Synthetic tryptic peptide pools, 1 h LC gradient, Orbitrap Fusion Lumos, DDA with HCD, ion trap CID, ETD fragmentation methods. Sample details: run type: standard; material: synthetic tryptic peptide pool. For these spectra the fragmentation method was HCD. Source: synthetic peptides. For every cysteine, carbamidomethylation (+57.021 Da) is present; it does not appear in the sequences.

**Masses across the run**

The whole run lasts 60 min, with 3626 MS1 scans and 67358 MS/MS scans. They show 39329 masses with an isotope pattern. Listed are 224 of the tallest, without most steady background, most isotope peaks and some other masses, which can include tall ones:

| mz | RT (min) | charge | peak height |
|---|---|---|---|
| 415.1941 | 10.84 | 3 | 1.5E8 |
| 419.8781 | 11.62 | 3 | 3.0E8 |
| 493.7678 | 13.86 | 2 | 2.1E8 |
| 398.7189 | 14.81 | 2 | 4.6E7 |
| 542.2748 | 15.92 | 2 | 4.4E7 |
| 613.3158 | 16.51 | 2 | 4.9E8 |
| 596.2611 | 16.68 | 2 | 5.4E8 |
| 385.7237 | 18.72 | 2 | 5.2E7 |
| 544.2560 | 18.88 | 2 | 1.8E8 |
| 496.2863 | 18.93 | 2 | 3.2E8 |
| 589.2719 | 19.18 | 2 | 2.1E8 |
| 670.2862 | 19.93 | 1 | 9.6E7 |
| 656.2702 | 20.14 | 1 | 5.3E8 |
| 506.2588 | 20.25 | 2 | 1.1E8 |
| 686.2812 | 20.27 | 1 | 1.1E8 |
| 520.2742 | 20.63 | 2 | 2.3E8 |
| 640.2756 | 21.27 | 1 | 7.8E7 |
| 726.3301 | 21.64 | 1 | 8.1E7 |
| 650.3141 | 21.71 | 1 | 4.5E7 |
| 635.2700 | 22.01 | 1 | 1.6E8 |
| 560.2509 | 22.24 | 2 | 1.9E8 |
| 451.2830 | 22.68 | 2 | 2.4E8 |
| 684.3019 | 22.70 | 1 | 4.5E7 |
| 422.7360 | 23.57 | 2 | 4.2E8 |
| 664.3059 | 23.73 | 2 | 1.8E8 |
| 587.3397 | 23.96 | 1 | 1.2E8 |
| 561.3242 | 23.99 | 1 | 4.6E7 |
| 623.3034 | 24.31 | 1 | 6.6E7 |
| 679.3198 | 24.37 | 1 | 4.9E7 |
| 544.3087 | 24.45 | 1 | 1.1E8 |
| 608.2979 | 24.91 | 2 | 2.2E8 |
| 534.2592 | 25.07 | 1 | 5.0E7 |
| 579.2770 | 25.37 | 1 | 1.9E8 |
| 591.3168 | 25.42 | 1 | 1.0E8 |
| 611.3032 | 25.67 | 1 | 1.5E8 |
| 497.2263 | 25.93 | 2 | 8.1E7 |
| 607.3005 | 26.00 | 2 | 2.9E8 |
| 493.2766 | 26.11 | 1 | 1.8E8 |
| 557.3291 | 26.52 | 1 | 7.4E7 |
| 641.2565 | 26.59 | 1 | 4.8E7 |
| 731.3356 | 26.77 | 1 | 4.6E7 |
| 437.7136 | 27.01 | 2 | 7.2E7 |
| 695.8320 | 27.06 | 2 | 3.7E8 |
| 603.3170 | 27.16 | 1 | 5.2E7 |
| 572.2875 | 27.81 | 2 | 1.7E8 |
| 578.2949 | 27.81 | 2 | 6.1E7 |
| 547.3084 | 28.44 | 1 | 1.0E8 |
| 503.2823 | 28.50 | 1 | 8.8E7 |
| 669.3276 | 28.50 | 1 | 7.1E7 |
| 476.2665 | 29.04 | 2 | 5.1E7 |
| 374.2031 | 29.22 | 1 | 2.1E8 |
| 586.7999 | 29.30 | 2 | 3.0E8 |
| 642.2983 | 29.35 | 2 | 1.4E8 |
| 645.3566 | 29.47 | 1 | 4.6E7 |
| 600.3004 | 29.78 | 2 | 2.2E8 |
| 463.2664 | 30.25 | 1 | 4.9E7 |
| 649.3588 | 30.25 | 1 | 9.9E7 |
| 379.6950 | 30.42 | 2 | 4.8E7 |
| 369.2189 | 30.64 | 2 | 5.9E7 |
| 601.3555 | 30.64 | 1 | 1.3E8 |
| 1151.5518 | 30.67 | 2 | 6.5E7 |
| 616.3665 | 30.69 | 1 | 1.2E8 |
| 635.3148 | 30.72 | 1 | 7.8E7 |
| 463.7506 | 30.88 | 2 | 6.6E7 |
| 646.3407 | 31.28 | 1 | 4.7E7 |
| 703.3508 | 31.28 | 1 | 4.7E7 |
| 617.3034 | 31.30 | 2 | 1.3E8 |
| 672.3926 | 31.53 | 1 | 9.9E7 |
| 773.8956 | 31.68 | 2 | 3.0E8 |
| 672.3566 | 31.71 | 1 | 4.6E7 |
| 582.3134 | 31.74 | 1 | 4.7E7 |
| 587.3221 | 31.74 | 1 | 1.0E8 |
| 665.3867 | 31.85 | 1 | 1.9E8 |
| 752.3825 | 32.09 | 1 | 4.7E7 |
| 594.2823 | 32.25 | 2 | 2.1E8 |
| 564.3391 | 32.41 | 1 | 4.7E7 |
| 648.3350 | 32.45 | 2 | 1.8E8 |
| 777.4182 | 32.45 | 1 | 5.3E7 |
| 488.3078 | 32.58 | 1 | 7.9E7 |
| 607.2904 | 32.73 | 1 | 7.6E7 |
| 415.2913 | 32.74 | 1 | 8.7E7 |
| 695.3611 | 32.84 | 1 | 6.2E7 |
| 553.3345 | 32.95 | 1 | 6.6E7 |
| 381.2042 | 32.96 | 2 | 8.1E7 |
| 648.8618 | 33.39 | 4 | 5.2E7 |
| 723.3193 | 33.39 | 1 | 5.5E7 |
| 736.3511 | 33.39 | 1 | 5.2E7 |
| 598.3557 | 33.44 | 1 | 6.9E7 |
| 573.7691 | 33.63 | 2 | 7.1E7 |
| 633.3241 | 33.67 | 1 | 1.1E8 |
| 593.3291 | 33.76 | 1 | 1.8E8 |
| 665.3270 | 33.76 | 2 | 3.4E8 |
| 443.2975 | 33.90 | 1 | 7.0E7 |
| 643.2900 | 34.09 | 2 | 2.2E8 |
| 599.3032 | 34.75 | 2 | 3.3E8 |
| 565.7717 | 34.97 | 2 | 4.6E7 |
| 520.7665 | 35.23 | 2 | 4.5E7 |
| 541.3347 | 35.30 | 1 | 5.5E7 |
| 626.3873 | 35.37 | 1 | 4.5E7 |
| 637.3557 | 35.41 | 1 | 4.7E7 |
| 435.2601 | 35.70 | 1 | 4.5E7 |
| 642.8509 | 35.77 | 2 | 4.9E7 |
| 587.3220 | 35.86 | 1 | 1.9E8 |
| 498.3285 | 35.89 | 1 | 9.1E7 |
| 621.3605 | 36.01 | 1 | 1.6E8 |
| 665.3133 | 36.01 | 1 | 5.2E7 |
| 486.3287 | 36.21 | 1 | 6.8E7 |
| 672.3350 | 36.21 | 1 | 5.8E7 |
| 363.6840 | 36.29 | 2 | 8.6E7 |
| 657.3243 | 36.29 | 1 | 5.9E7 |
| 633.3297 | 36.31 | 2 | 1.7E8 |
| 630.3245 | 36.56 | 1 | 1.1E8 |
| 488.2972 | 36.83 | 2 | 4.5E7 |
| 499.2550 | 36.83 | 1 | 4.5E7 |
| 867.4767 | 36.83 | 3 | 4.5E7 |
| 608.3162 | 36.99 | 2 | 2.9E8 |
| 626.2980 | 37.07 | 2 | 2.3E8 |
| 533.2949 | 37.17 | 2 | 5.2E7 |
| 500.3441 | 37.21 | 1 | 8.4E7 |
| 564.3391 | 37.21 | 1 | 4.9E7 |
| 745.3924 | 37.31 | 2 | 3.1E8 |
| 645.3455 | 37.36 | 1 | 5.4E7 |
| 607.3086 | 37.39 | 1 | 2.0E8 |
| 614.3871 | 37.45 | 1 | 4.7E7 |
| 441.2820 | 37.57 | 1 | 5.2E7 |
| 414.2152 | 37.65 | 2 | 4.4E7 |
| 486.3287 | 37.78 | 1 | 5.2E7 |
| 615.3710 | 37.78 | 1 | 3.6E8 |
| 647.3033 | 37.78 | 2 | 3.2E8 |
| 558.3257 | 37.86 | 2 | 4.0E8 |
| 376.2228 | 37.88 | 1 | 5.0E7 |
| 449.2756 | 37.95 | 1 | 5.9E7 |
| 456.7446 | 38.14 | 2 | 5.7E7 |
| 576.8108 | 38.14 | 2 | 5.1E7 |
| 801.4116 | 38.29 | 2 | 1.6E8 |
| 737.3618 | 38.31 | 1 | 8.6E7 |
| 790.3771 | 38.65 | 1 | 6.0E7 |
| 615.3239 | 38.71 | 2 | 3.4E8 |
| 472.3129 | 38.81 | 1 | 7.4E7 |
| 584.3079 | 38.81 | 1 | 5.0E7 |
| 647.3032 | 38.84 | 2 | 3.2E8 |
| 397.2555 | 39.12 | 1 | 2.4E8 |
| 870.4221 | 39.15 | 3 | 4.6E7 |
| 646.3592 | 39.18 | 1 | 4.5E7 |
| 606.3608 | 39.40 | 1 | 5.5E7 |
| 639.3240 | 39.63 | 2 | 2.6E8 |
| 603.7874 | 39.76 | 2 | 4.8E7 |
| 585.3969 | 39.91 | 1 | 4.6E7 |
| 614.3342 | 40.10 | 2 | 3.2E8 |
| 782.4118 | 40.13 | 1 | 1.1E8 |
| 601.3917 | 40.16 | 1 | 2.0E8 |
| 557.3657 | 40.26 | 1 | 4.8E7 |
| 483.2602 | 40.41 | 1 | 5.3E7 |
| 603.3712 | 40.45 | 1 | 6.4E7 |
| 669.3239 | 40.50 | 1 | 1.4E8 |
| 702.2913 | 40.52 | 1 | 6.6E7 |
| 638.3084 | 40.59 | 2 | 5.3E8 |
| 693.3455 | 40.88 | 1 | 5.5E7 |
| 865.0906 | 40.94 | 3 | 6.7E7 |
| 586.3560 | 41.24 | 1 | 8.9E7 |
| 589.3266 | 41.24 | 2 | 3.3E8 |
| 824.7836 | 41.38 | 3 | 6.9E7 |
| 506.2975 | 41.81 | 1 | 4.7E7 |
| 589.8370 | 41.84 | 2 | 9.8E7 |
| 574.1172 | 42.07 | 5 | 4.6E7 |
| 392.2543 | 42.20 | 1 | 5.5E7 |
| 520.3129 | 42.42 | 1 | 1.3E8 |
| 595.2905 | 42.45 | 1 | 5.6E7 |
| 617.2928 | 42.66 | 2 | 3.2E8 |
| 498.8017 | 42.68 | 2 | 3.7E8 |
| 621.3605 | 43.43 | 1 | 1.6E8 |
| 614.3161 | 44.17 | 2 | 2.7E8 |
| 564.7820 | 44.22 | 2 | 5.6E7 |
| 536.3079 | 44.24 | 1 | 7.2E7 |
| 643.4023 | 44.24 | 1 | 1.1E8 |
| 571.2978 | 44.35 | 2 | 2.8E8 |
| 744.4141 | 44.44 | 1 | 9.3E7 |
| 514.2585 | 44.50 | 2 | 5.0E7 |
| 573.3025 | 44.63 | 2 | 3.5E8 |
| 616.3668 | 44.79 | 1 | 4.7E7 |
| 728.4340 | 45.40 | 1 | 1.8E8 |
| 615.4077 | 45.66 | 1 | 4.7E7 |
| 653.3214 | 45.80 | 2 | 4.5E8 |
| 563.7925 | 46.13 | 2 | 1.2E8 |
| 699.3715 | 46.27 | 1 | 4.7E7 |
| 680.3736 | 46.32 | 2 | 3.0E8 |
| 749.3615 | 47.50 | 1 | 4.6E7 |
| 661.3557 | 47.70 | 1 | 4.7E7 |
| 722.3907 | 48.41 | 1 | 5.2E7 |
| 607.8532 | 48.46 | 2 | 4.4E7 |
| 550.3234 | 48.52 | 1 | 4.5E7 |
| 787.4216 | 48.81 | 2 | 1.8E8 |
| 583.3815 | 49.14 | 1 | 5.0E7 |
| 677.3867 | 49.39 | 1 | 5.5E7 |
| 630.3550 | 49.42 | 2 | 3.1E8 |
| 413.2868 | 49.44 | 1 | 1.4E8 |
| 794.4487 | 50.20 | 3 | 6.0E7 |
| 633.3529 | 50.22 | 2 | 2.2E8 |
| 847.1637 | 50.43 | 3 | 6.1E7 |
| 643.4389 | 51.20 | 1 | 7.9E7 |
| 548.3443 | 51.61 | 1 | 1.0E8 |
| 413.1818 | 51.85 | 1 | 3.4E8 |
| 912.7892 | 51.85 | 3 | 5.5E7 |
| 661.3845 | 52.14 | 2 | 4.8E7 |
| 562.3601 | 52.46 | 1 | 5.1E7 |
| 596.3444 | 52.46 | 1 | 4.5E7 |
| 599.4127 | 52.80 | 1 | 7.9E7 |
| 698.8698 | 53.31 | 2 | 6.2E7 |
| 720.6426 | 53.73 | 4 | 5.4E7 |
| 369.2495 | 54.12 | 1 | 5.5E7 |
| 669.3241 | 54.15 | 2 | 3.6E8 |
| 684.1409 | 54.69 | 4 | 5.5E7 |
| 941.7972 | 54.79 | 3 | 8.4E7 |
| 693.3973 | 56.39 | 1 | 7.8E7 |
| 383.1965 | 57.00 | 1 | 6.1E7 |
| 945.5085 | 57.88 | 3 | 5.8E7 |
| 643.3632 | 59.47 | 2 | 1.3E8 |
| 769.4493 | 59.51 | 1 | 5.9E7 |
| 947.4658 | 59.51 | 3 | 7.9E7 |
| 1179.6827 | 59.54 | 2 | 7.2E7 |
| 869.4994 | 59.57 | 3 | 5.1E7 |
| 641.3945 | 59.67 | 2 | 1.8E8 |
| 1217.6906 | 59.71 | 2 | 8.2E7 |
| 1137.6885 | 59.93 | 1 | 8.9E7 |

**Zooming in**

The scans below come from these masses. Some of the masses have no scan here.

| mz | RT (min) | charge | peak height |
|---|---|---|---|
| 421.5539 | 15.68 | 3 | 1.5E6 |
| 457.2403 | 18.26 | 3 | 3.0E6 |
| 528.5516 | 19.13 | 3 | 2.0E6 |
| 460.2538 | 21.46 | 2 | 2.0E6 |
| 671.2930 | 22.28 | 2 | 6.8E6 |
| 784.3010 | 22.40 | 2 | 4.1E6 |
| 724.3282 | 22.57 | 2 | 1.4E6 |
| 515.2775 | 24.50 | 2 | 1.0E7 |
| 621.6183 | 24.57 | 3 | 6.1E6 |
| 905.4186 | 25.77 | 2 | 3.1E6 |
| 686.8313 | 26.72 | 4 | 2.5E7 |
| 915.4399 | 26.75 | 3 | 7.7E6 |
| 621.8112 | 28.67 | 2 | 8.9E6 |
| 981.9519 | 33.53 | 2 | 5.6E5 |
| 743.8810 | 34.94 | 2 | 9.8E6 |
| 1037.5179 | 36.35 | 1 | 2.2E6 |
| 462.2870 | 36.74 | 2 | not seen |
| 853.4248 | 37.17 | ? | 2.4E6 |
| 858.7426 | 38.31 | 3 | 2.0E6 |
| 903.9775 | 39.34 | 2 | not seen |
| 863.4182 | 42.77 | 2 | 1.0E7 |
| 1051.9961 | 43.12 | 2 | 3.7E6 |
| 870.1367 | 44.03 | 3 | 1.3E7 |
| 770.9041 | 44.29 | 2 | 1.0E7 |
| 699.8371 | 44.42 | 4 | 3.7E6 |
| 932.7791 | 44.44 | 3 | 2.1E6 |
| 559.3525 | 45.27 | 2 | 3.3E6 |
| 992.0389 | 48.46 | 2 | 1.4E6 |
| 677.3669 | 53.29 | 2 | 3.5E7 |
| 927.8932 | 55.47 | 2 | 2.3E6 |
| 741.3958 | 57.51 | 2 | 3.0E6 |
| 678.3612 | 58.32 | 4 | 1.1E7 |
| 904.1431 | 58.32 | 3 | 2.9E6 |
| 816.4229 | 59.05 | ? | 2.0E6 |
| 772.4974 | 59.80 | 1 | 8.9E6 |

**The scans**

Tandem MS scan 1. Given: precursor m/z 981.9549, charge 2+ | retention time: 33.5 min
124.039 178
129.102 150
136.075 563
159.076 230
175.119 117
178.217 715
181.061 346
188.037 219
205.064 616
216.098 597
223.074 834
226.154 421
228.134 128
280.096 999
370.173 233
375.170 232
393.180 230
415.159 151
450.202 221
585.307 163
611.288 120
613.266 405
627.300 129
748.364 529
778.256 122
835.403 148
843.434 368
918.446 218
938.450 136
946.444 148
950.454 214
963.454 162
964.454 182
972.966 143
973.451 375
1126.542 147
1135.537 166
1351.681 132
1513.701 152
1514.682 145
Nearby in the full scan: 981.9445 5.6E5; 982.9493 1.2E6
Candidates, best first:
  GTTGAPKMVEYSQYGLGM(ox)G | highly likely
Fragment ions: 223.07 -> y2 | 280.10 -> y3 | 393.18 -> y4 | 450.20 -> y5 | 613.27 -> y6 | 159.08 -> b2 | 843.43 -> b9 | 1135.54 -> b11 | 1513.70 -> b14 | 205.06 -> y2-H2O | 216.10 -> y3-CH4SO | 375.17 -> y4-H2O | 370.17 -> b5-H2O | 226.15 -> internal-PK | 228.13 -> internal-GLG | 585.31 -> internal-PKMVE | 748.36 -> internal-PKMVEY | 136.08 -> immonium Y | 1514.68 -> b14 iso1

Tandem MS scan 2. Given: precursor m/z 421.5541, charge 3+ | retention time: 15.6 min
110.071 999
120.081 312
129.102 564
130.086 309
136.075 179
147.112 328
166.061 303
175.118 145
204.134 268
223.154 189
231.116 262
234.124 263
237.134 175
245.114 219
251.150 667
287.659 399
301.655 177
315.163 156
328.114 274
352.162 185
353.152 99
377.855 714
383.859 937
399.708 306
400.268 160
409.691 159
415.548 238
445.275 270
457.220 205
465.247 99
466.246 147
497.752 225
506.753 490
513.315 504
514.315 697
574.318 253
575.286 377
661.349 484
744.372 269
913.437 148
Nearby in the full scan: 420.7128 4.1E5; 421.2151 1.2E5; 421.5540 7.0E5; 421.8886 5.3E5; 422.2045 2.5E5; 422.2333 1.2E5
Candidates, best first:
  LHVDHSELQGK | almost certain
Fragment ions: 147.11 -> y1 | 204.13 -> y2 | 445.28 -> y4 | 574.32 -> y5 | 287.66 -> y5²⁺ | 661.35 -> y6 | 399.71 -> y7²⁺ | 913.44 -> y8 | 457.22 -> y8²⁺ | 506.75 -> y9²⁺ | 575.29 -> y10²⁺ | 383.86 -> y10³⁺ | 251.15 -> b2 | 465.25 -> b4 | 301.66 -> b5²⁺ | 409.69 -> b7²⁺ | 129.10 -> y1-H2O | 130.09 -> y1-NH3 | 315.16 -> y3-NH3 | 497.75 -> y9-H2O²⁺ | 223.15 -> a2 | 415.55 -> precursor-H2O³⁺ | 237.13 -> internal-HV | 352.16 -> internal-HVD | 110.07 -> immonium H

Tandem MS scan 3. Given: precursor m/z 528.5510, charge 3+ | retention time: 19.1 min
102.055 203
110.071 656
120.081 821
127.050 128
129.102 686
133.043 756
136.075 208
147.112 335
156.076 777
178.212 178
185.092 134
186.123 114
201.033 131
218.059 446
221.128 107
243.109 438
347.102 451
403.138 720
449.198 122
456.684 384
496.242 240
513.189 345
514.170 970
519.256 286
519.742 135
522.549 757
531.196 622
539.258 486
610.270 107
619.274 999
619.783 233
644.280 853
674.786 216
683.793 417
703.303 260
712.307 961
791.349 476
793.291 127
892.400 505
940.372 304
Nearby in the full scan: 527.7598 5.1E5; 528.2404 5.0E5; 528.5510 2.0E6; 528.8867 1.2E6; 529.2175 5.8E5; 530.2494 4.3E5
Candidates, best first:
  CGECGKTFIQCSH | almost certain
Fragment ions: 156.08 -> y1 | 243.11 -> y2 | 403.14 -> y3 | 531.20 -> y4 | 644.28 -> y5 | 791.35 -> y6 | 892.40 -> y7 | 539.26 -> y9²⁺ | 619.27 -> y10²⁺ | 683.79 -> y11²⁺ | 712.31 -> y12²⁺ | 218.06 -> b2 | 347.10 -> b3 | 793.29 -> b7 | 940.37 -> b8 | 513.19 -> y4-H2O | 514.17 -> y4-NH3 | 610.27 -> y10-H2O²⁺ | 674.79 -> y11-H2O²⁺ | 703.30 -> y12-H2O²⁺ | 133.04 -> a1 | 522.55 -> precursor-H2O³⁺ | 186.12 -> internal-GK | 102.06 -> immonium E | 110.07 -> immonium H | 120.08 -> immonium F | 619.78 -> y10²⁺ iso1

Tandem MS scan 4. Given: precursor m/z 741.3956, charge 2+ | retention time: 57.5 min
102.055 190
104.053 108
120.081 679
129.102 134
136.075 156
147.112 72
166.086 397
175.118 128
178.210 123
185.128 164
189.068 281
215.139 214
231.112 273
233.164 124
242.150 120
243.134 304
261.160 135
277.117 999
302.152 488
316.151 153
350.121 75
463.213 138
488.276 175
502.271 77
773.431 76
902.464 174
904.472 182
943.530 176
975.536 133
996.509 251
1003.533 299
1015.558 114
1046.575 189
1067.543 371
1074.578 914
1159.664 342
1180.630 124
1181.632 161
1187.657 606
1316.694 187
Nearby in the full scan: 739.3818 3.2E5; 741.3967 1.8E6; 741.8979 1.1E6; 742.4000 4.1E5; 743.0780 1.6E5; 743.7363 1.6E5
Candidates, best first:
  MGLLAFRDVALEF | almost certain
Fragment ions: 166.09 -> y1 | 996.51 -> y8 | 1067.54 -> y9 | 1180.63 -> y10 | 189.07 -> b2 | 302.15 -> b3 | 904.47 -> b8 | 1003.53 -> b9 | 502.27 -> b9²⁺ | 1074.58 -> b10 | 1187.66 -> b11 | 1316.69 -> b12 | 277.12 -> y2-H2O | 975.54 -> a9 | 1046.58 -> a10 | 1159.66 -> a11 | 185.13 -> internal-LA | 215.14 -> internal-LE-CO | 243.13 -> internal-LE | 102.06 -> immonium E | 104.05 -> immonium M | 120.08 -> immonium F | 1181.63 -> y10 iso1

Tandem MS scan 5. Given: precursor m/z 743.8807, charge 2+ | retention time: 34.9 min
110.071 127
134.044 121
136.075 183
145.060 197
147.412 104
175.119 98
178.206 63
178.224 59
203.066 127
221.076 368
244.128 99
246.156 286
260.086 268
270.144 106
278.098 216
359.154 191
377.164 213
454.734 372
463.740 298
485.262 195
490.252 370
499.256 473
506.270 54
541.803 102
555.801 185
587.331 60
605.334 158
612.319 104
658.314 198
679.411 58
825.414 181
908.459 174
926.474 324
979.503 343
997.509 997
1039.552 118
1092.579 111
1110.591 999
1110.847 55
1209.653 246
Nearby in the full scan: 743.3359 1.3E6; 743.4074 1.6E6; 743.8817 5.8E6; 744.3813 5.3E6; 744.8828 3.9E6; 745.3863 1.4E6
Candidates, best first:
  APLHSVGYTALVGSD | almost certain
Fragment ions: 134.04 -> y1 | 221.08 -> y2 | 278.10 -> y3 | 377.16 -> y4 | 490.25 -> y5 | 506.27 -> b5 | 605.33 -> b6 | 825.41 -> b8 | 926.47 -> b9 | 463.74 -> b9²⁺ | 997.51 -> b10 | 499.26 -> b10²⁺ | 1110.59 -> b11 | 555.80 -> b11²⁺ | 1209.65 -> b12 | 203.07 -> y2-H2O | 260.09 -> y3-H2O | 359.15 -> y4-H2O | 587.33 -> b6-H2O | 908.46 -> b9-H2O | 454.73 -> b9-H2O²⁺ | 979.50 -> b10-H2O | 1092.58 -> b11-H2O | 145.06 -> internal-GS | 244.13 -> internal-SVG | 110.07 -> immonium H | 136.08 -> immonium Y

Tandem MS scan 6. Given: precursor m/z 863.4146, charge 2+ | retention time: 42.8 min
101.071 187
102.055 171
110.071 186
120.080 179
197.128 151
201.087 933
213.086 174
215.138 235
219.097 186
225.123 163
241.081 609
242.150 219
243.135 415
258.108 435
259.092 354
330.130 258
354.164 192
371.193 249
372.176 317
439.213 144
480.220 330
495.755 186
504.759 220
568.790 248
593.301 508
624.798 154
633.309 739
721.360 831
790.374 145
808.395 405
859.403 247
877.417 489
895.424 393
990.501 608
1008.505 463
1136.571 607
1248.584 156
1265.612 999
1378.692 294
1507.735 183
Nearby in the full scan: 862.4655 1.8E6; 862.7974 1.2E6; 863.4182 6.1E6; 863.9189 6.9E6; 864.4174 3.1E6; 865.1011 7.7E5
Candidates, best first:
  DVQHLQSSLQELEEA | almost certain
Fragment ions: 219.10 -> y2 | 480.22 -> b4 | 593.30 -> b5 | 721.36 -> b6 | 808.40 -> b7 | 895.42 -> b8 | 1008.51 -> b9 | 504.76 -> b9²⁺ | 1136.57 -> b10 | 568.79 -> b10²⁺ | 1265.61 -> b11 | 633.31 -> b11²⁺ | 1378.69 -> b12 | 1507.74 -> b13 | 201.09 -> y2-H2O | 330.13 -> y3-H2O | 790.37 -> b7-H2O | 877.42 -> b8-H2O | 439.21 -> b8-H2O²⁺ | 990.50 -> b9-H2O | 495.76 -> b9-H2O²⁺ | 1248.58 -> b11-NH3 | 624.80 -> b11-NH3²⁺ | 215.14 -> internal-EL-CO | 225.12 -> internal-EL-H2O | 241.08 -> internal-EE-H2O | 242.15 -> internal-LQ | 243.14 -> internal-EL | 258.11 -> internal-QE | 259.09 -> internal-EE | 354.16 -> internal-ELE-H2O | 371.19 -> internal-LQE | 372.18 -> internal-ELE | 101.07 -> immonium Q | 102.06 -> immonium E | 110.07 -> immonium H

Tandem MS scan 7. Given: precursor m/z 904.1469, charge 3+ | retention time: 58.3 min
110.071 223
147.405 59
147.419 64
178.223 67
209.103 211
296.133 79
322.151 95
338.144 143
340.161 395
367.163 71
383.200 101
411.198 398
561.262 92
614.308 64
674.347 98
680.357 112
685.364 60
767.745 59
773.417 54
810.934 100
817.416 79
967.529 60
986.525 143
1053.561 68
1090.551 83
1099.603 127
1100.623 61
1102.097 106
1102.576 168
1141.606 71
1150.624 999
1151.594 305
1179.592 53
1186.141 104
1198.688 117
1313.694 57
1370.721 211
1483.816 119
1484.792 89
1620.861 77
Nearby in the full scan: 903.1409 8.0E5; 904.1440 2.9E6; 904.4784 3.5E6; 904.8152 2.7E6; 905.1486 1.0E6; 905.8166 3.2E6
Candidates, best first:
  TTHAPPGDTLVHLGDVLSTLYFISR | almost certain
Fragment ions: 685.36 -> y5 | 986.53 -> y8 | 1099.60 -> y9 | 1198.69 -> y10 | 1313.69 -> y11 | 1370.72 -> y12 | 1483.82 -> y13 | 1620.86 -> y14 | 810.93 -> y14²⁺ | 967.53 -> y17²⁺ | 1053.56 -> y19²⁺ | 1102.10 -> y20²⁺ | 1150.62 -> y21²⁺ | 1186.14 -> y22²⁺ | 340.16 -> b3 | 411.20 -> b4 | 1090.55 -> b11 | 614.31 -> b12²⁺ | 1141.61 -> y21-H2O²⁺ | 322.15 -> b3-H2O | 383.20 -> a4 | 209.10 -> internal-HA | 367.16 -> internal-PPGD | 110.07 -> immonium H | 1100.62 -> y9 iso1

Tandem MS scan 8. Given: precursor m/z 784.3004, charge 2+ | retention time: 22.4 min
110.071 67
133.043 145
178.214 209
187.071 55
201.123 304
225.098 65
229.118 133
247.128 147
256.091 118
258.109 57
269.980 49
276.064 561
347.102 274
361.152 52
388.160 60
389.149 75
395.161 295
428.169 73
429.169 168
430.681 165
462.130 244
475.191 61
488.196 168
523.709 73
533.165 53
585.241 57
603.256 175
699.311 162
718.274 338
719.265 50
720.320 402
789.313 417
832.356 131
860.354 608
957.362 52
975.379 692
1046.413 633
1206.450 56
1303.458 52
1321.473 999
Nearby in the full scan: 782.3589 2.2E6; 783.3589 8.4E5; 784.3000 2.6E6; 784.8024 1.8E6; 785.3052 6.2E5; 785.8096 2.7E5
Candidates, best first:
  HSYSQDAADACDID | almost certain
Fragment ions: 247.13 -> y2 | 225.10 -> b2 | 388.16 -> b3 | 475.19 -> b4 | 603.26 -> b5 | 718.27 -> b6 | 789.31 -> b7 | 395.16 -> b7²⁺ | 860.35 -> b8 | 430.68 -> b8²⁺ | 975.38 -> b9 | 488.20 -> b9²⁺ | 1046.41 -> b10 | 523.71 -> b10²⁺ | 1206.45 -> b11 | 1321.47 -> b12 | 229.12 -> y2-H2O | 585.24 -> b5-H2O | 957.36 -> b9-H2O | 1303.46 -> b12-H2O | 832.36 -> a8 | 187.07 -> internal-DA | 258.11 -> internal-DAA | 276.06 -> internal-CD | 347.10 -> internal-DAC | 389.15 -> internal-CDI | 462.13 -> internal-DACD | 110.07 -> immonium H | 133.04 -> immonium C(cam) | 719.27 -> b6 iso1

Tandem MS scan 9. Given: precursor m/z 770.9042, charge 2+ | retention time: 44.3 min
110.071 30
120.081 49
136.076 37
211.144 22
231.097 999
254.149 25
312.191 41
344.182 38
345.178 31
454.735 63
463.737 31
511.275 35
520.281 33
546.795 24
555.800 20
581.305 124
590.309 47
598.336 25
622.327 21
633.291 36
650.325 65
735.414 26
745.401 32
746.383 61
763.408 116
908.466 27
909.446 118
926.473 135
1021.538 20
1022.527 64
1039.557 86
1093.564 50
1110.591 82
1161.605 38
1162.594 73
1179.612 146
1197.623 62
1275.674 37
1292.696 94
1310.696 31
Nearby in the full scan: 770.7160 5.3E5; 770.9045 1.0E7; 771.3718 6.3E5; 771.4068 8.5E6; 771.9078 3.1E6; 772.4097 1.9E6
Candidates, best first:
  QAEIAHLYIASLPD | almost certain
Fragment ions: 231.10 -> y2 | 344.18 -> y3 | 650.33 -> b6 | 763.41 -> b7 | 926.47 -> b8 | 463.74 -> b8²⁺ | 1039.56 -> b9 | 520.28 -> b9²⁺ | 1110.59 -> b10 | 555.80 -> b10²⁺ | 1197.62 -> b11 | 1310.70 -> b12 | 633.29 -> b6-NH3 | 745.40 -> b7-H2O | 746.38 -> b7-NH3 | 908.47 -> b8-H2O | 909.45 -> b8-NH3 | 454.74 -> b8-H2O²⁺ | 1021.54 -> b9-H2O | 1022.53 -> b9-NH3 | 511.28 -> b9-H2O²⁺ | 1093.56 -> b10-NH3 | 546.80 -> b10-H2O²⁺ | 1179.61 -> b11-H2O | 590.31 -> b11-H2O²⁺ | 1292.70 -> b12-H2O | 622.33 -> a6 | 735.41 -> a7 | 211.14 -> internal-LP | 110.07 -> immonium H | 136.08 -> immonium Y

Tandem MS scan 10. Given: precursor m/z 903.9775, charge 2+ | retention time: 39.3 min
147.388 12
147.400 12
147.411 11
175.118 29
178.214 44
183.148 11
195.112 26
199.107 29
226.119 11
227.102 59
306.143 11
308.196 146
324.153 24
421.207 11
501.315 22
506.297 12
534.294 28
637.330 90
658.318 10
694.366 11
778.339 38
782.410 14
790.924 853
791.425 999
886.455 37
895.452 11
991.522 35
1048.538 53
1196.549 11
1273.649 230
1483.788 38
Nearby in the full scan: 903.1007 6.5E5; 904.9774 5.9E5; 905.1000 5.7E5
Candidates, best first:
  PEPPLPQGPYTEGVLGR | highly likely
Fragment ions: 175.12 -> y1 | 501.32 -> y5 | 991.52 -> y9 | 1048.54 -> y10 | 1273.65 -> y12 | 637.33 -> y12²⁺ | 1483.79 -> y14 | 790.92 -> y15²⁺ | 227.10 -> b2 | 324.15 -> b3 | 421.21 -> b4 | 534.29 -> b5 | 782.41 -> y15-NH3²⁺ | 306.14 -> b3-H2O | 199.11 -> a2 | 506.30 -> a5 | 895.45 -> precursor-NH3²⁺ | 195.11 -> internal-PP | 226.12 -> internal-PQ | 308.20 -> internal-PPL | 791.43 -> y15²⁺ iso1

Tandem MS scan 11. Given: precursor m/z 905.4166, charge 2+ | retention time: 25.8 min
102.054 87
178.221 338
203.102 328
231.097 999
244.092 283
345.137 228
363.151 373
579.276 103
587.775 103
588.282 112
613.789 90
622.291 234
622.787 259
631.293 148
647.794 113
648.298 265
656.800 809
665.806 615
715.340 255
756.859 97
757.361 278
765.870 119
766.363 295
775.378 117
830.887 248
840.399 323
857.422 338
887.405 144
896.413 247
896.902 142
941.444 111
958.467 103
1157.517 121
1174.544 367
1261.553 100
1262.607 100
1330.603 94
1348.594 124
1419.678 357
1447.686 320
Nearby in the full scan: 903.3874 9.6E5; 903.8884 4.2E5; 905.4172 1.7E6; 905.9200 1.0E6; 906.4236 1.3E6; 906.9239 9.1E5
Candidates, best first:
  QGICRLETSESSVTEGG | highly likely
Fragment ions: 363.15 -> y4 | 857.42 -> b7 | 958.47 -> b8 | 1174.54 -> b10 | 587.78 -> b10²⁺ | 1261.55 -> b11 | 631.29 -> b11²⁺ | 1348.59 -> b12 | 1447.69 -> b13 | 244.09 -> y3-H2O | 345.14 -> y4-H2O | 840.40 -> b7-NH3 | 941.44 -> b8-NH3 | 1157.52 -> b10-NH3 | 579.28 -> b10-NH3²⁺ | 622.29 -> b11-H2O²⁺ | 622.79 -> b11-NH3²⁺ | 1330.60 -> b12-H2O | 665.81 -> b12-H2O²⁺ | 715.34 -> b13-H2O²⁺ | 765.87 -> b14-H2O²⁺ | 766.36 -> b14-NH3²⁺ | 830.89 -> b15-NH3²⁺ | 1419.68 -> a13 | 896.41 -> precursor-H2O²⁺ | 896.90 -> precursor-NH3²⁺ | 203.10 -> internal-ET-CO | 231.10 -> internal-ET | 102.05 -> immonium E | 588.28 -> b10²⁺ iso1

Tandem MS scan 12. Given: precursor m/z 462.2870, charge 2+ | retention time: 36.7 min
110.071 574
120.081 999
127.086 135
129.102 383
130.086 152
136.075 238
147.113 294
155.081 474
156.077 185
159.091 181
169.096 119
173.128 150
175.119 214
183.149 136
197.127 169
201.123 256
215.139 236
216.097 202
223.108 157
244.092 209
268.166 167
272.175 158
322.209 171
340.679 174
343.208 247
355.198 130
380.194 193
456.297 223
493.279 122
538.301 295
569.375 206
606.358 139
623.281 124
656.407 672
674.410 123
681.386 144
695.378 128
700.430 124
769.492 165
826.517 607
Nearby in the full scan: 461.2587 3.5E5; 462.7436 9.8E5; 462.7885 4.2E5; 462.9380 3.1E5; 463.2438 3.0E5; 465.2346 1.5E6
Candidates, best first:
  PGLSILPAR | almost certain
Fragment ions: 175.12 -> y1 | 343.21 -> y3 | 456.30 -> y4 | 569.38 -> y5 | 656.41 -> y6 | 769.49 -> y7 | 826.52 -> y8 | 155.08 -> b2 | 268.17 -> b3 | 355.20 -> b4 | 127.09 -> a2

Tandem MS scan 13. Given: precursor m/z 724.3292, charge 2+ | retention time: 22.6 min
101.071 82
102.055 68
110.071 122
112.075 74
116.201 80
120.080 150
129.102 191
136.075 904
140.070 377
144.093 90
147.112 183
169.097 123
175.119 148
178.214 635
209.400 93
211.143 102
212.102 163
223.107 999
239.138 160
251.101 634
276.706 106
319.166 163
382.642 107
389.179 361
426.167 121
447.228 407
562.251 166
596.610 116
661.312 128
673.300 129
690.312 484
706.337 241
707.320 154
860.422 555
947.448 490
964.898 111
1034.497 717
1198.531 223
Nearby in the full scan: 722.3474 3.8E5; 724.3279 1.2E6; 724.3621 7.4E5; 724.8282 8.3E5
Candidates, best first:
  SYYSSGLQDGAGSR | almost certain
Fragment ions: 175.12 -> y1 | 319.17 -> y3 | 447.23 -> y5 | 562.25 -> y6 | 690.31 -> y7 | 860.42 -> y9 | 947.45 -> y10 | 1034.50 -> y11 | 251.10 -> b2 | 673.30 -> y7-NH3 | 223.11 -> a2 | 101.07 -> immonium Q | 136.08 -> immonium Y

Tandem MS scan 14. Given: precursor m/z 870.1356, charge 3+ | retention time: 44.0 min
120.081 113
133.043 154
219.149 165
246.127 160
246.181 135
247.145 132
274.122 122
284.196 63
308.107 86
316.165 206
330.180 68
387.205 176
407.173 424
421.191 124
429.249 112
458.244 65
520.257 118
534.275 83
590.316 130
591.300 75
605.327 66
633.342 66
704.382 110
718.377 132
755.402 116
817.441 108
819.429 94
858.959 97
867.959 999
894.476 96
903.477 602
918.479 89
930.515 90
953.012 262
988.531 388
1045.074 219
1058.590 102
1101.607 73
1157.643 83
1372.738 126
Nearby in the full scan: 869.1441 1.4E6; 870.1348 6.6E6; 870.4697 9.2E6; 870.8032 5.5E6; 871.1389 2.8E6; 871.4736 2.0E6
Candidates, best first:
  VFCLLAVAPGAHSQVQLVQSGAEVK | almost certain
Fragment ions: 246.18 -> y2 | 590.32 -> y6 | 718.38 -> y7 | 817.44 -> y8 | 930.52 -> y9 | 1058.59 -> y10 | 1157.64 -> y11 | 1372.74 -> y13 | 755.40 -> y14²⁺ | 819.43 -> y16²⁺ | 867.96 -> y17²⁺ | 903.48 -> y18²⁺ | 953.01 -> y19²⁺ | 988.53 -> y20²⁺ | 1045.07 -> y21²⁺ | 1101.61 -> y22²⁺ | 247.15 -> b2 | 407.17 -> b3 | 520.26 -> b4 | 633.34 -> b5 | 704.38 -> b6 | 858.96 -> y17-H2O²⁺ | 894.48 -> y18-H2O²⁺ | 219.15 -> a2 | 246.13 -> internal-CL-CO | 274.12 -> internal-CL | 284.20 -> internal-LAV | 308.11 -> internal-FC | 387.21 -> internal-CLL | 421.19 -> internal-FCL | 458.24 -> internal-CLLA | 534.28 -> internal-FCLL | 120.08 -> immonium F | 133.04 -> immonium C(cam)

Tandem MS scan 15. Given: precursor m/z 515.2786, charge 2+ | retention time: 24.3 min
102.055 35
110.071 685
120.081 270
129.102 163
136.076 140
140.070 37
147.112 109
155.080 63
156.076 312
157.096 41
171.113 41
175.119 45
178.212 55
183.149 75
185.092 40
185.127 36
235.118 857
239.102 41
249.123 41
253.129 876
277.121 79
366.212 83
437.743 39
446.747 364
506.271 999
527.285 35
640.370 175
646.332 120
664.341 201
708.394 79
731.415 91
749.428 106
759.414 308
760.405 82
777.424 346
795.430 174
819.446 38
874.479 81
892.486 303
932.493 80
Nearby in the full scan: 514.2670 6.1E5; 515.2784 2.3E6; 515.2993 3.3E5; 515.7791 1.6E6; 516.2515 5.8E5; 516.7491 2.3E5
Candidates, best first:
  HPSTLQLPH | almost certain
Fragment ions: 156.08 -> y1 | 253.13 -> y2 | 366.21 -> y3 | 708.39 -> y6 | 795.43 -> y7 | 892.49 -> y8 | 446.75 -> y8²⁺ | 235.12 -> b2 | 664.34 -> b6 | 777.42 -> b7 | 874.48 -> b8 | 437.74 -> b8²⁺ | 646.33 -> b6-H2O | 759.41 -> b7-H2O | 760.41 -> b7-NH3 | 749.43 -> a7 | 506.27 -> precursor-H2O²⁺ | 157.10 -> internal-PS-CO | 185.09 -> internal-PS | 527.29 -> internal-PSTLQ | 640.37 -> internal-PSTLQL | 110.07 -> immonium H

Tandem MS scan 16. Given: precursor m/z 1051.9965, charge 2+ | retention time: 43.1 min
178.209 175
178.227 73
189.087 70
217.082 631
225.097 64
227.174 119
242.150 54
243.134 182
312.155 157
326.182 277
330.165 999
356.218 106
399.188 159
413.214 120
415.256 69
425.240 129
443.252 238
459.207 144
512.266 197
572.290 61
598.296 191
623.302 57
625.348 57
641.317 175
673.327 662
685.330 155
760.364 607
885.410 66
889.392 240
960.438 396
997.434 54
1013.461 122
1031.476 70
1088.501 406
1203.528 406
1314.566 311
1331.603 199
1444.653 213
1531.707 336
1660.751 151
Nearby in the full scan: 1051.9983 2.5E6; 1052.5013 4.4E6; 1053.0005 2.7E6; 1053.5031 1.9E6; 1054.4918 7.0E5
Candidates, best first:
  SEILESLQDGAAESPYSHLG | almost certain
Fragment ions: 326.18 -> y3 | 413.21 -> y4 | 673.33 -> y6 | 760.36 -> y7 | 889.39 -> y8 | 960.44 -> y9 | 1031.48 -> y10 | 1088.50 -> y11 | 1203.53 -> y12 | 1331.60 -> y13 | 1444.65 -> y14 | 1531.71 -> y15 | 1660.75 -> y16 | 217.08 -> b2 | 330.17 -> b3 | 443.25 -> b4 | 572.29 -> b5 | 1013.46 -> y10-H2O | 1314.57 -> y13-NH3 | 312.16 -> b3-H2O | 425.24 -> b4-H2O | 641.32 -> b6-H2O | 189.09 -> a2 | 415.26 -> a4 | 225.10 -> internal-SH | 227.17 -> internal-IL | 242.15 -> internal-LQ | 243.13 -> internal-EI | 356.22 -> internal-EIL | 598.30 -> internal-PYSHL

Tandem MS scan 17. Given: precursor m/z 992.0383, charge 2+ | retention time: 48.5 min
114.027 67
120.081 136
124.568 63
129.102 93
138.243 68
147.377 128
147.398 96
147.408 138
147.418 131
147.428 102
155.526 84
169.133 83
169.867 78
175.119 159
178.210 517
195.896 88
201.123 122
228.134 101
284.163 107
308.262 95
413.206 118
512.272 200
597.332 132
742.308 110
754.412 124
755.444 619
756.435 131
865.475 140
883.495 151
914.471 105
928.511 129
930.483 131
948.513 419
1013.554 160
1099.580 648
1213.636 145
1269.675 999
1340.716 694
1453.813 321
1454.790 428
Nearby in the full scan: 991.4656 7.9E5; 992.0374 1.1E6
Candidates, best first:
  VTESILAGLSEQPELQLR | almost certain
Fragment ions: 175.12 -> y1 | 755.44 -> y6 | 883.50 -> y7 | 1099.58 -> y9 | 1269.68 -> y11 | 1340.72 -> y12 | 1453.81 -> y13 | 201.12 -> b2 | 865.48 -> y7-H2O | 512.27 -> b5-H2O | 756.44 -> y6 iso1

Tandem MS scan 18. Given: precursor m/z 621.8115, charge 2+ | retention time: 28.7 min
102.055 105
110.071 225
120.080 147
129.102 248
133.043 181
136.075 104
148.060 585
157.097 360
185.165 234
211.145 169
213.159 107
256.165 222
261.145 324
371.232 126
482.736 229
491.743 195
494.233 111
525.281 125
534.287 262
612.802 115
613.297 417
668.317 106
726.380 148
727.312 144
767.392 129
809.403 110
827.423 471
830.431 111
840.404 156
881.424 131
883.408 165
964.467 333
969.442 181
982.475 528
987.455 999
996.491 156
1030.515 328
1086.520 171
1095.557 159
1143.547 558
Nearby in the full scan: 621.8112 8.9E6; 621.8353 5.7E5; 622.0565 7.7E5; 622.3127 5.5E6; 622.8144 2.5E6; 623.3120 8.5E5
Candidates, best first:
  VGVCTLHGGTLE | almost certain
Fragment ions: 148.06 -> y1 | 261.15 -> y2 | 613.30 -> y6 | 726.38 -> y7 | 827.42 -> y8 | 987.46 -> y9 | 494.23 -> y9²⁺ | 1086.52 -> y10 | 1143.55 -> y11 | 157.10 -> b2 | 256.17 -> b3 | 767.39 -> b7 | 881.42 -> b9 | 982.48 -> b10 | 491.74 -> b10²⁺ | 1095.56 -> b11 | 809.40 -> y8-H2O | 969.44 -> y9-H2O | 964.47 -> b10-H2O | 482.74 -> b10-H2O²⁺ | 129.10 -> a2 | 612.80 -> precursor-H2O²⁺ | 102.06 -> immonium E | 110.07 -> immonium H | 133.04 -> immonium C(cam)

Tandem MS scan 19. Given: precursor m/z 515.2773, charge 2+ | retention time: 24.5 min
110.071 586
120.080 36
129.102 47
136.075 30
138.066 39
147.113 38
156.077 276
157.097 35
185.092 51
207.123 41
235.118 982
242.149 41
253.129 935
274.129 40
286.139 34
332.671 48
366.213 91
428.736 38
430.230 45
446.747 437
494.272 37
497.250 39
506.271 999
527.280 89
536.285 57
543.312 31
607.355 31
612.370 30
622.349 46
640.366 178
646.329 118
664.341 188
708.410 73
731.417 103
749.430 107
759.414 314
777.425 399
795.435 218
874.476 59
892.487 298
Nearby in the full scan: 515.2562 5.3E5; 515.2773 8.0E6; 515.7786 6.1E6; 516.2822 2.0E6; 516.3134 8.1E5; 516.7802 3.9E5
Same precursor as scan 15 and at about the same time. Recurring here: that scan's b7, b8, y1, y2, y3, y7, y8 and y8²⁺.
Candidates, best first:
  HPSTLQLPH | almost certain
Fragment ions: 156.08 -> y1 | 253.13 -> y2 | 366.21 -> y3 | 494.27 -> y4 | 607.36 -> y5 | 795.44 -> y7 | 892.49 -> y8 | 446.75 -> y8²⁺ | 235.12 -> b2 | 536.29 -> b5 | 664.34 -> b6 | 332.67 -> b6²⁺ | 777.43 -> b7 | 874.48 -> b8 | 138.07 -> y1-H2O | 646.33 -> b6-H2O | 759.41 -> b7-H2O | 428.74 -> b8-H2O²⁺ | 207.12 -> a2 | 749.43 -> a7 | 506.27 -> precursor-H2O²⁺ | 157.10 -> internal-PS-CO | 185.09 -> internal-PS | 242.15 -> internal-LQ | 286.14 -> internal-PST | 430.23 -> internal-STLQ | 527.28 -> internal-PSTLQ | 640.37 -> internal-PSTLQL | 110.07 -> immonium H

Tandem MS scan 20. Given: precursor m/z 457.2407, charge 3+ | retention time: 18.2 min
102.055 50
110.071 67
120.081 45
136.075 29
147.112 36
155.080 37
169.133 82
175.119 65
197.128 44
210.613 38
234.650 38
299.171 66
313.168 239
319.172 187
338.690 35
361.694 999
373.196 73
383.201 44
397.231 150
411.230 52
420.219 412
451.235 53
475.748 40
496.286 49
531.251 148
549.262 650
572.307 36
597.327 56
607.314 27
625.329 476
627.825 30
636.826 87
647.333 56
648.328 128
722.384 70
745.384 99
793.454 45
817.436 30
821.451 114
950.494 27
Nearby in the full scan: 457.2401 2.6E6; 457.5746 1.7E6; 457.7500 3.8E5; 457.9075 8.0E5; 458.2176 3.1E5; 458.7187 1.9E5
Candidates, best first:
  PERLEPVETGSR | almost certain
Fragment ions: 175.12 -> y1 | 319.17 -> y3 | 420.22 -> y4 | 210.61 -> y4²⁺ | 549.26 -> y5 | 648.33 -> y6 | 745.38 -> y7 | 373.20 -> y7²⁺ | 572.31 -> y10²⁺ | 636.83 -> y11²⁺ | 383.20 -> b3 | 496.29 -> b4 | 625.33 -> b5 | 313.17 -> b5²⁺ | 722.38 -> b6 | 361.69 -> b6²⁺ | 821.45 -> b7 | 411.23 -> b7²⁺ | 950.49 -> b8 | 475.75 -> b8²⁺ | 531.25 -> y5-H2O | 627.83 -> y11-H2O²⁺ | 607.31 -> b5-H2O | 597.33 -> a5 | 793.45 -> a7 | 451.24 -> precursor-H2O³⁺ | 169.13 -> internal-PV-CO | 197.13 -> internal-PV | 102.06 -> immonium E

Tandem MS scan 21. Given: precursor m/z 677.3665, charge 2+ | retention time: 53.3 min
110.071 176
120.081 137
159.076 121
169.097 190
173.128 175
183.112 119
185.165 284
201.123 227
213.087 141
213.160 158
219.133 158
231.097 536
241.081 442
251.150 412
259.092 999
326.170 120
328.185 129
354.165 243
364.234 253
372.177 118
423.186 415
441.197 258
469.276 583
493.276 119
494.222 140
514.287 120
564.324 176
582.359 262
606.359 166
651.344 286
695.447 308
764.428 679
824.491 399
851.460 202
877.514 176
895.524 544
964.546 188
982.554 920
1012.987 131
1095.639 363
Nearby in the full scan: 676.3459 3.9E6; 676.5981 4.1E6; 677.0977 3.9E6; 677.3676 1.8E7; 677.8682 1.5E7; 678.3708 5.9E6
Candidates, best first:
  EELSAELLHLSL | almost certain
Fragment ions: 219.13 -> y2 | 469.28 -> y4 | 582.36 -> y5 | 695.45 -> y6 | 824.49 -> y7 | 895.52 -> y8 | 982.55 -> y9 | 1095.64 -> y10 | 259.09 -> b2 | 372.18 -> b3 | 201.12 -> y2-H2O | 877.51 -> y8-H2O | 964.55 -> y9-H2O | 241.08 -> b2-H2O | 354.17 -> b3-H2O | 441.20 -> b4-H2O | 231.10 -> a2 | 159.08 -> internal-SA | 251.15 -> internal-LH | 364.23 -> internal-LLH | 493.28 -> internal-ELLH | 110.07 -> immonium H

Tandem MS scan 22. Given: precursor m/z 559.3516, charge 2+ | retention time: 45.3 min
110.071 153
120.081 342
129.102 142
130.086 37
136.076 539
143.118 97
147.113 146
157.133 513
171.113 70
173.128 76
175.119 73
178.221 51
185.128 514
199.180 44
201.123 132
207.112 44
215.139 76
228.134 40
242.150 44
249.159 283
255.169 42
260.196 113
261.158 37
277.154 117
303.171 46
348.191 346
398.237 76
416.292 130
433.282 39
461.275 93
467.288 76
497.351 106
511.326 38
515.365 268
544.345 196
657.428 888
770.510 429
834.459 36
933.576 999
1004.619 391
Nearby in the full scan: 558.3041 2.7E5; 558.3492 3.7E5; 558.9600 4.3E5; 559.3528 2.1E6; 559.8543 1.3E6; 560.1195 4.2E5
Candidates, best first:
  IAYILQGVLK | almost certain
Fragment ions: 147.11 -> y1 | 260.20 -> y2 | 544.35 -> y5 | 657.43 -> y6 | 770.51 -> y7 | 933.58 -> y8 | 467.29 -> y8²⁺ | 1004.62 -> y9 | 185.13 -> b2 | 348.19 -> b3 | 461.28 -> b4 | 129.10 -> y1-H2O | 130.09 -> y1-NH3 | 157.13 -> a2 | 433.28 -> a4 | 242.15 -> internal-LQ | 249.16 -> internal-YI-CO | 277.15 -> internal-YI | 398.24 -> internal-LQGV | 136.08 -> immonium Y

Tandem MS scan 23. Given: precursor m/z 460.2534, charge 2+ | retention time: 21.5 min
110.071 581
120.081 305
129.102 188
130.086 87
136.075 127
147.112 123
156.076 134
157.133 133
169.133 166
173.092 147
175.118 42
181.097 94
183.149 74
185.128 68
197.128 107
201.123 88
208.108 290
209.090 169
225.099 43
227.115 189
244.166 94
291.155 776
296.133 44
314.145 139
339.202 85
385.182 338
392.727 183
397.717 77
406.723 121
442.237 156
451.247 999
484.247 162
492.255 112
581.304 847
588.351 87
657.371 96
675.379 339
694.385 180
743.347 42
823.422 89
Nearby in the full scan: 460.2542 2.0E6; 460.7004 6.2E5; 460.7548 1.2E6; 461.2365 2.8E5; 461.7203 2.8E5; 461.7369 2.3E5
Candidates, best first:
  QPIPVASHA | almost certain
Fragment ions: 227.12 -> y2 | 314.15 -> y3 | 385.18 -> y4 | 484.25 -> y5 | 581.30 -> y6 | 291.16 -> y6²⁺ | 694.39 -> y7 | 339.20 -> b3 | 296.13 -> y3-H2O | 208.11 -> b2-H2O | 209.09 -> b2-NH3 | 588.35 -> b6-H2O | 675.38 -> b7-H2O | 406.72 -> b8-H2O²⁺ | 451.25 -> precursor-H2O²⁺ | 169.13 -> internal-PV-CO | 197.13 -> internal-PV | 225.10 -> internal-SH | 492.26 -> internal-PVASH | 110.07 -> immonium H

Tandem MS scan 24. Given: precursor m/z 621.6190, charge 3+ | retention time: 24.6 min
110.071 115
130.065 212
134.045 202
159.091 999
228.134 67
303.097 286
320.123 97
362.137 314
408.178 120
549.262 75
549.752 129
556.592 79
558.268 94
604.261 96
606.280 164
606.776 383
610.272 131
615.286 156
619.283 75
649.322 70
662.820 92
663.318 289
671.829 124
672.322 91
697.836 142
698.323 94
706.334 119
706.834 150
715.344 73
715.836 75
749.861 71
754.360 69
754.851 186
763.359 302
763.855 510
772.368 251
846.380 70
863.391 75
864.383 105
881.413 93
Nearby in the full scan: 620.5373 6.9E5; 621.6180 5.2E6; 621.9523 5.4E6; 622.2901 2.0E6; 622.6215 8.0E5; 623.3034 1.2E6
Candidates, best first:
  QLEHQSSAPHNISNWD | highly likely
Fragment ions: 134.05 -> y1 | 320.12 -> y2 | 881.41 -> b8 | 558.27 -> b10²⁺ | 615.29 -> b11²⁺ | 671.83 -> b12²⁺ | 715.34 -> b13²⁺ | 772.37 -> b14²⁺ | 619.28 -> b5-NH3 | 863.39 -> b8-H2O | 864.38 -> b8-NH3 | 549.26 -> b10-H2O²⁺ | 549.75 -> b10-NH3²⁺ | 606.28 -> b11-H2O²⁺ | 606.78 -> b11-NH3²⁺ | 662.82 -> b12-H2O²⁺ | 663.32 -> b12-NH3²⁺ | 706.83 -> b13-NH3²⁺ | 763.36 -> b14-H2O²⁺ | 763.86 -> b14-NH3²⁺ | 228.13 -> internal-NI | 110.07 -> immonium H | 159.09 -> immonium W | 672.32 -> b12²⁺ iso1 | 715.84 -> b13²⁺ iso1

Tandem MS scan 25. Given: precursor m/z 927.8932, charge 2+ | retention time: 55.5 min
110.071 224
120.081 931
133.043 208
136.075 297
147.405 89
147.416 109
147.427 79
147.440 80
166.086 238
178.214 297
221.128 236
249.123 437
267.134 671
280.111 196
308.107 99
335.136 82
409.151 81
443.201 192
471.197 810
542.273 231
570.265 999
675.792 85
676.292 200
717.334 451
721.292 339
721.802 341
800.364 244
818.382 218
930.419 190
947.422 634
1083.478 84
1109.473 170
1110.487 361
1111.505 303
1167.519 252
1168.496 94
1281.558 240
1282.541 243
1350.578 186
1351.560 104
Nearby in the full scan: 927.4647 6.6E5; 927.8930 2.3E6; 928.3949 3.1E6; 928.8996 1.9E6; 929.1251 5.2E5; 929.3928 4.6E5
Candidates, best first:
  DFAHVFTEYGNCFTF | almost certain
Fragment ions: 166.09 -> y1 | 267.13 -> y2 | 471.20 -> b4 | 570.27 -> b5 | 717.33 -> b6 | 818.38 -> b7 | 947.42 -> b8 | 1110.49 -> b9 | 1167.52 -> b10 | 1281.56 -> b11 | 721.29 -> b12²⁺ | 249.12 -> y2-H2O | 800.36 -> b7-H2O | 443.20 -> a4 | 542.27 -> a5 | 280.11 -> internal-CF-CO | 308.11 -> internal-CF | 335.14 -> internal-YGN | 409.15 -> internal-CFT | 110.07 -> immonium H | 120.08 -> immonium F | 133.04 -> immonium C(cam) | 136.08 -> immonium Y | 721.80 -> b12²⁺ iso1 | 1111.51 -> b9 iso1 | 1282.54 -> b11 iso1

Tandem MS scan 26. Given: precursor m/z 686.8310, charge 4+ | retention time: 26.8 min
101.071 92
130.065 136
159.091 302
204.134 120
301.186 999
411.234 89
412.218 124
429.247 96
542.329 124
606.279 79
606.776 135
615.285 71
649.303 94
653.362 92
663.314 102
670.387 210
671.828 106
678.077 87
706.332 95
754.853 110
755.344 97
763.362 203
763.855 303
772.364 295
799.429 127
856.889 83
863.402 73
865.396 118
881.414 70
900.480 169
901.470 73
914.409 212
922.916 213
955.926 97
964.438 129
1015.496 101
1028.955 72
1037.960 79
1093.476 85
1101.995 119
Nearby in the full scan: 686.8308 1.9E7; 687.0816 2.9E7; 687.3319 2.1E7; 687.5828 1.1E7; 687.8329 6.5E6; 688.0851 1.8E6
Against scan 24, this peptide measures about 881.46 Da heavier. Shared peaks include scan 24's b8, b11²⁺, b12²⁺ and b14²⁺. Shifted by that mass: that scan's y1 to 1015.50 (y9 here).
Candidates, best first:
  QLEHQSSAPHNISNWDTEQIQPGK | almost certain
Fragment ions: 204.13 -> y2 | 301.19 -> y3 | 429.25 -> y4 | 542.33 -> y5 | 670.39 -> y6 | 799.43 -> y7 | 900.48 -> y8 | 1015.50 -> y9 | 881.41 -> b8 | 615.29 -> b11²⁺ | 671.83 -> b12²⁺ | 772.36 -> b14²⁺ | 865.40 -> b15²⁺ | 922.92 -> b16²⁺ | 649.30 -> b17³⁺ | 1037.96 -> b18²⁺ | 1102.00 -> b19²⁺ | 411.23 -> y4-H2O | 412.22 -> y4-NH3 | 653.36 -> y6-NH3 | 863.40 -> b8-H2O | 606.28 -> b11-H2O²⁺ | 606.78 -> b11-NH3²⁺ | 663.31 -> b12-NH3²⁺ | 763.36 -> b14-H2O²⁺ | 763.86 -> b14-NH3²⁺ | 856.89 -> b15-NH3²⁺ | 914.41 -> b16-NH3²⁺ | 964.44 -> b17-H2O²⁺ | 1028.96 -> b18-H2O²⁺ | 1093.48 -> b19-NH3²⁺ | 101.07 -> a1 | 159.09 -> immonium W | 901.47 -> y8 iso1

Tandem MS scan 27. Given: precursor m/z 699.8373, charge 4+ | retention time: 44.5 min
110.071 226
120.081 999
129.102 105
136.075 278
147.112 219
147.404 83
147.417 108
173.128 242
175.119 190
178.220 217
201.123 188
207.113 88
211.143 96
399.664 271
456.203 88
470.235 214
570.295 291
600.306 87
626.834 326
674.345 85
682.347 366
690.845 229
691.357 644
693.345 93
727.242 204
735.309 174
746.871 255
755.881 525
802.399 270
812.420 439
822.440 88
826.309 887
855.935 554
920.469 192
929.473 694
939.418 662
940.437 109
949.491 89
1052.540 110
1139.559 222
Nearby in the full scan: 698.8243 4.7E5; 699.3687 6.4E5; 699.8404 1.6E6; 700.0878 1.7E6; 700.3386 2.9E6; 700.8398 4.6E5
Candidates, best first:
  AEHNDCVIFSLEELSLHQQEIER | almost certain
Fragment ions: 175.12 -> y1 | 674.35 -> y5 | 802.40 -> y6 | 470.24 -> y7²⁺ | 1052.54 -> y8 | 1139.56 -> y9 | 570.30 -> y9²⁺ | 626.83 -> y10²⁺ | 691.36 -> y11²⁺ | 755.88 -> y12²⁺ | 812.42 -> y13²⁺ | 855.94 -> y14²⁺ | 727.24 -> b6 | 826.31 -> b7 | 939.42 -> b8 | 682.35 -> y11-H2O²⁺ | 746.87 -> y12-H2O²⁺ | 173.13 -> internal-SL-CO | 201.12 -> internal-SL | 110.07 -> immonium H | 120.08 -> immonium F | 940.44 -> b8 iso1

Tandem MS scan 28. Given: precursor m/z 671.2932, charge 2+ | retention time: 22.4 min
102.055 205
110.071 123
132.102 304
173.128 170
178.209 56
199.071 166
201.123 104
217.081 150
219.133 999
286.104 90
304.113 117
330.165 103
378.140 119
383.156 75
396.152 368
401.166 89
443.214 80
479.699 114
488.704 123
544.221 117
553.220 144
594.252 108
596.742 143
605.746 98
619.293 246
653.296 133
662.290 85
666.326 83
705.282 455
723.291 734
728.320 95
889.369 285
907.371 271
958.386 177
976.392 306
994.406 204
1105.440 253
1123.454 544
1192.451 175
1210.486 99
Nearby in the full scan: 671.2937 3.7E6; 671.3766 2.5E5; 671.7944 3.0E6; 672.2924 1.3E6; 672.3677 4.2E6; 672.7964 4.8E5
Candidates, best first:
  EEHPTEPSSESL | almost certain
Fragment ions: 132.10 -> y1 | 219.13 -> y2 | 619.29 -> y6 | 396.15 -> b3 | 594.25 -> b5 | 723.29 -> b6 | 907.37 -> b8 | 994.41 -> b9 | 1123.45 -> b10 | 1210.49 -> b11 | 605.75 -> b11²⁺ | 201.12 -> y2-H2O | 330.17 -> y3-H2O | 378.14 -> b3-H2O | 705.28 -> b6-H2O | 889.37 -> b8-H2O | 976.39 -> b9-H2O | 488.70 -> b9-H2O²⁺ | 1105.44 -> b10-H2O | 553.22 -> b10-H2O²⁺ | 596.74 -> b11-H2O²⁺ | 102.06 -> a1 | 662.29 -> precursor-H2O²⁺ | 199.07 -> internal-SE-H2O | 217.08 -> internal-SE | 286.10 -> internal-SSE-H2O | 304.11 -> internal-SSE | 401.17 -> internal-EPSS | 110.07 -> immonium H

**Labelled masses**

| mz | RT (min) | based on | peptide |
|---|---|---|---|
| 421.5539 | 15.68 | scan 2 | LHVDHSELQGK |
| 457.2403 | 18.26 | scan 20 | PERLEPVETGSR |
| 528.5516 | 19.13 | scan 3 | CGECGKTFIQCSH |
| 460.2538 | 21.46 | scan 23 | QPIPVASHA |
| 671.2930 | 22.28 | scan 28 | EEHPTEPSSESL |
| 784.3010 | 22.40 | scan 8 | HSYSQDAADACDID |
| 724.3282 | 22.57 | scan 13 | SYYSSGLQDGAGSR |
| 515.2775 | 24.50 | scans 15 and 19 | HPSTLQLPH |
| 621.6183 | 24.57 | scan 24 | QLEHQSSAPHNISNWD |
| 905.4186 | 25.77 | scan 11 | QGICRLETSESSVTEGG |
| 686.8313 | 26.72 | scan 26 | QLEHQSSAPHNISNWDTEQIQPGK |
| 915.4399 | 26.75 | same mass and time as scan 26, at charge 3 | QLEHQSSAPHNISNWDTEQIQPGK |
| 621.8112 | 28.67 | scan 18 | VGVCTLHGGTLE |
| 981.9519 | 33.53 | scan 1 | GTTGAPKMVEYSQYGLGM(ox)G |
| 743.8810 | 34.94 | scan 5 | APLHSVGYTALVGSD |
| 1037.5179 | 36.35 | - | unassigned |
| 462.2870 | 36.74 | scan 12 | PGLSILPAR |
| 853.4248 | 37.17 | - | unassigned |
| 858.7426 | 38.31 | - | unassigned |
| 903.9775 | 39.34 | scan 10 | PEPPLPQGPYTEGVLGR |
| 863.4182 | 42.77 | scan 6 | DVQHLQSSLQELEEA |
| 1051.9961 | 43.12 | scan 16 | SEILESLQDGAAESPYSHLG |
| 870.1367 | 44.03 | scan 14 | VFCLLAVAPGAHSQVQLVQSGAEVK |
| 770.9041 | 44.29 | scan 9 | QAEIAHLYIASLPD |
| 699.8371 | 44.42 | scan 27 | AEHNDCVIFSLEELSLHQQEIER |
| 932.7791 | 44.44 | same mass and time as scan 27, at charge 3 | AEHNDCVIFSLEELSLHQQEIER |
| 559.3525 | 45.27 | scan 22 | IAYILQGVLK |
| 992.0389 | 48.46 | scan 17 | VTESILAGLSEQPELQLR |
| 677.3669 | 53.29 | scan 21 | EELSAELLHLSL |
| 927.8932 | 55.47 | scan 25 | DFAHVFTEYGNCFTF |
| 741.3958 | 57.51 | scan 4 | MGLLAFRDVALEF |
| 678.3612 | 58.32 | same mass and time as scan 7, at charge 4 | TTHAPPGDTLVHLGDVLSTLYFISR |
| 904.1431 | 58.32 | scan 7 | TTHAPPGDTLVHLGDVLSTLYFISR |
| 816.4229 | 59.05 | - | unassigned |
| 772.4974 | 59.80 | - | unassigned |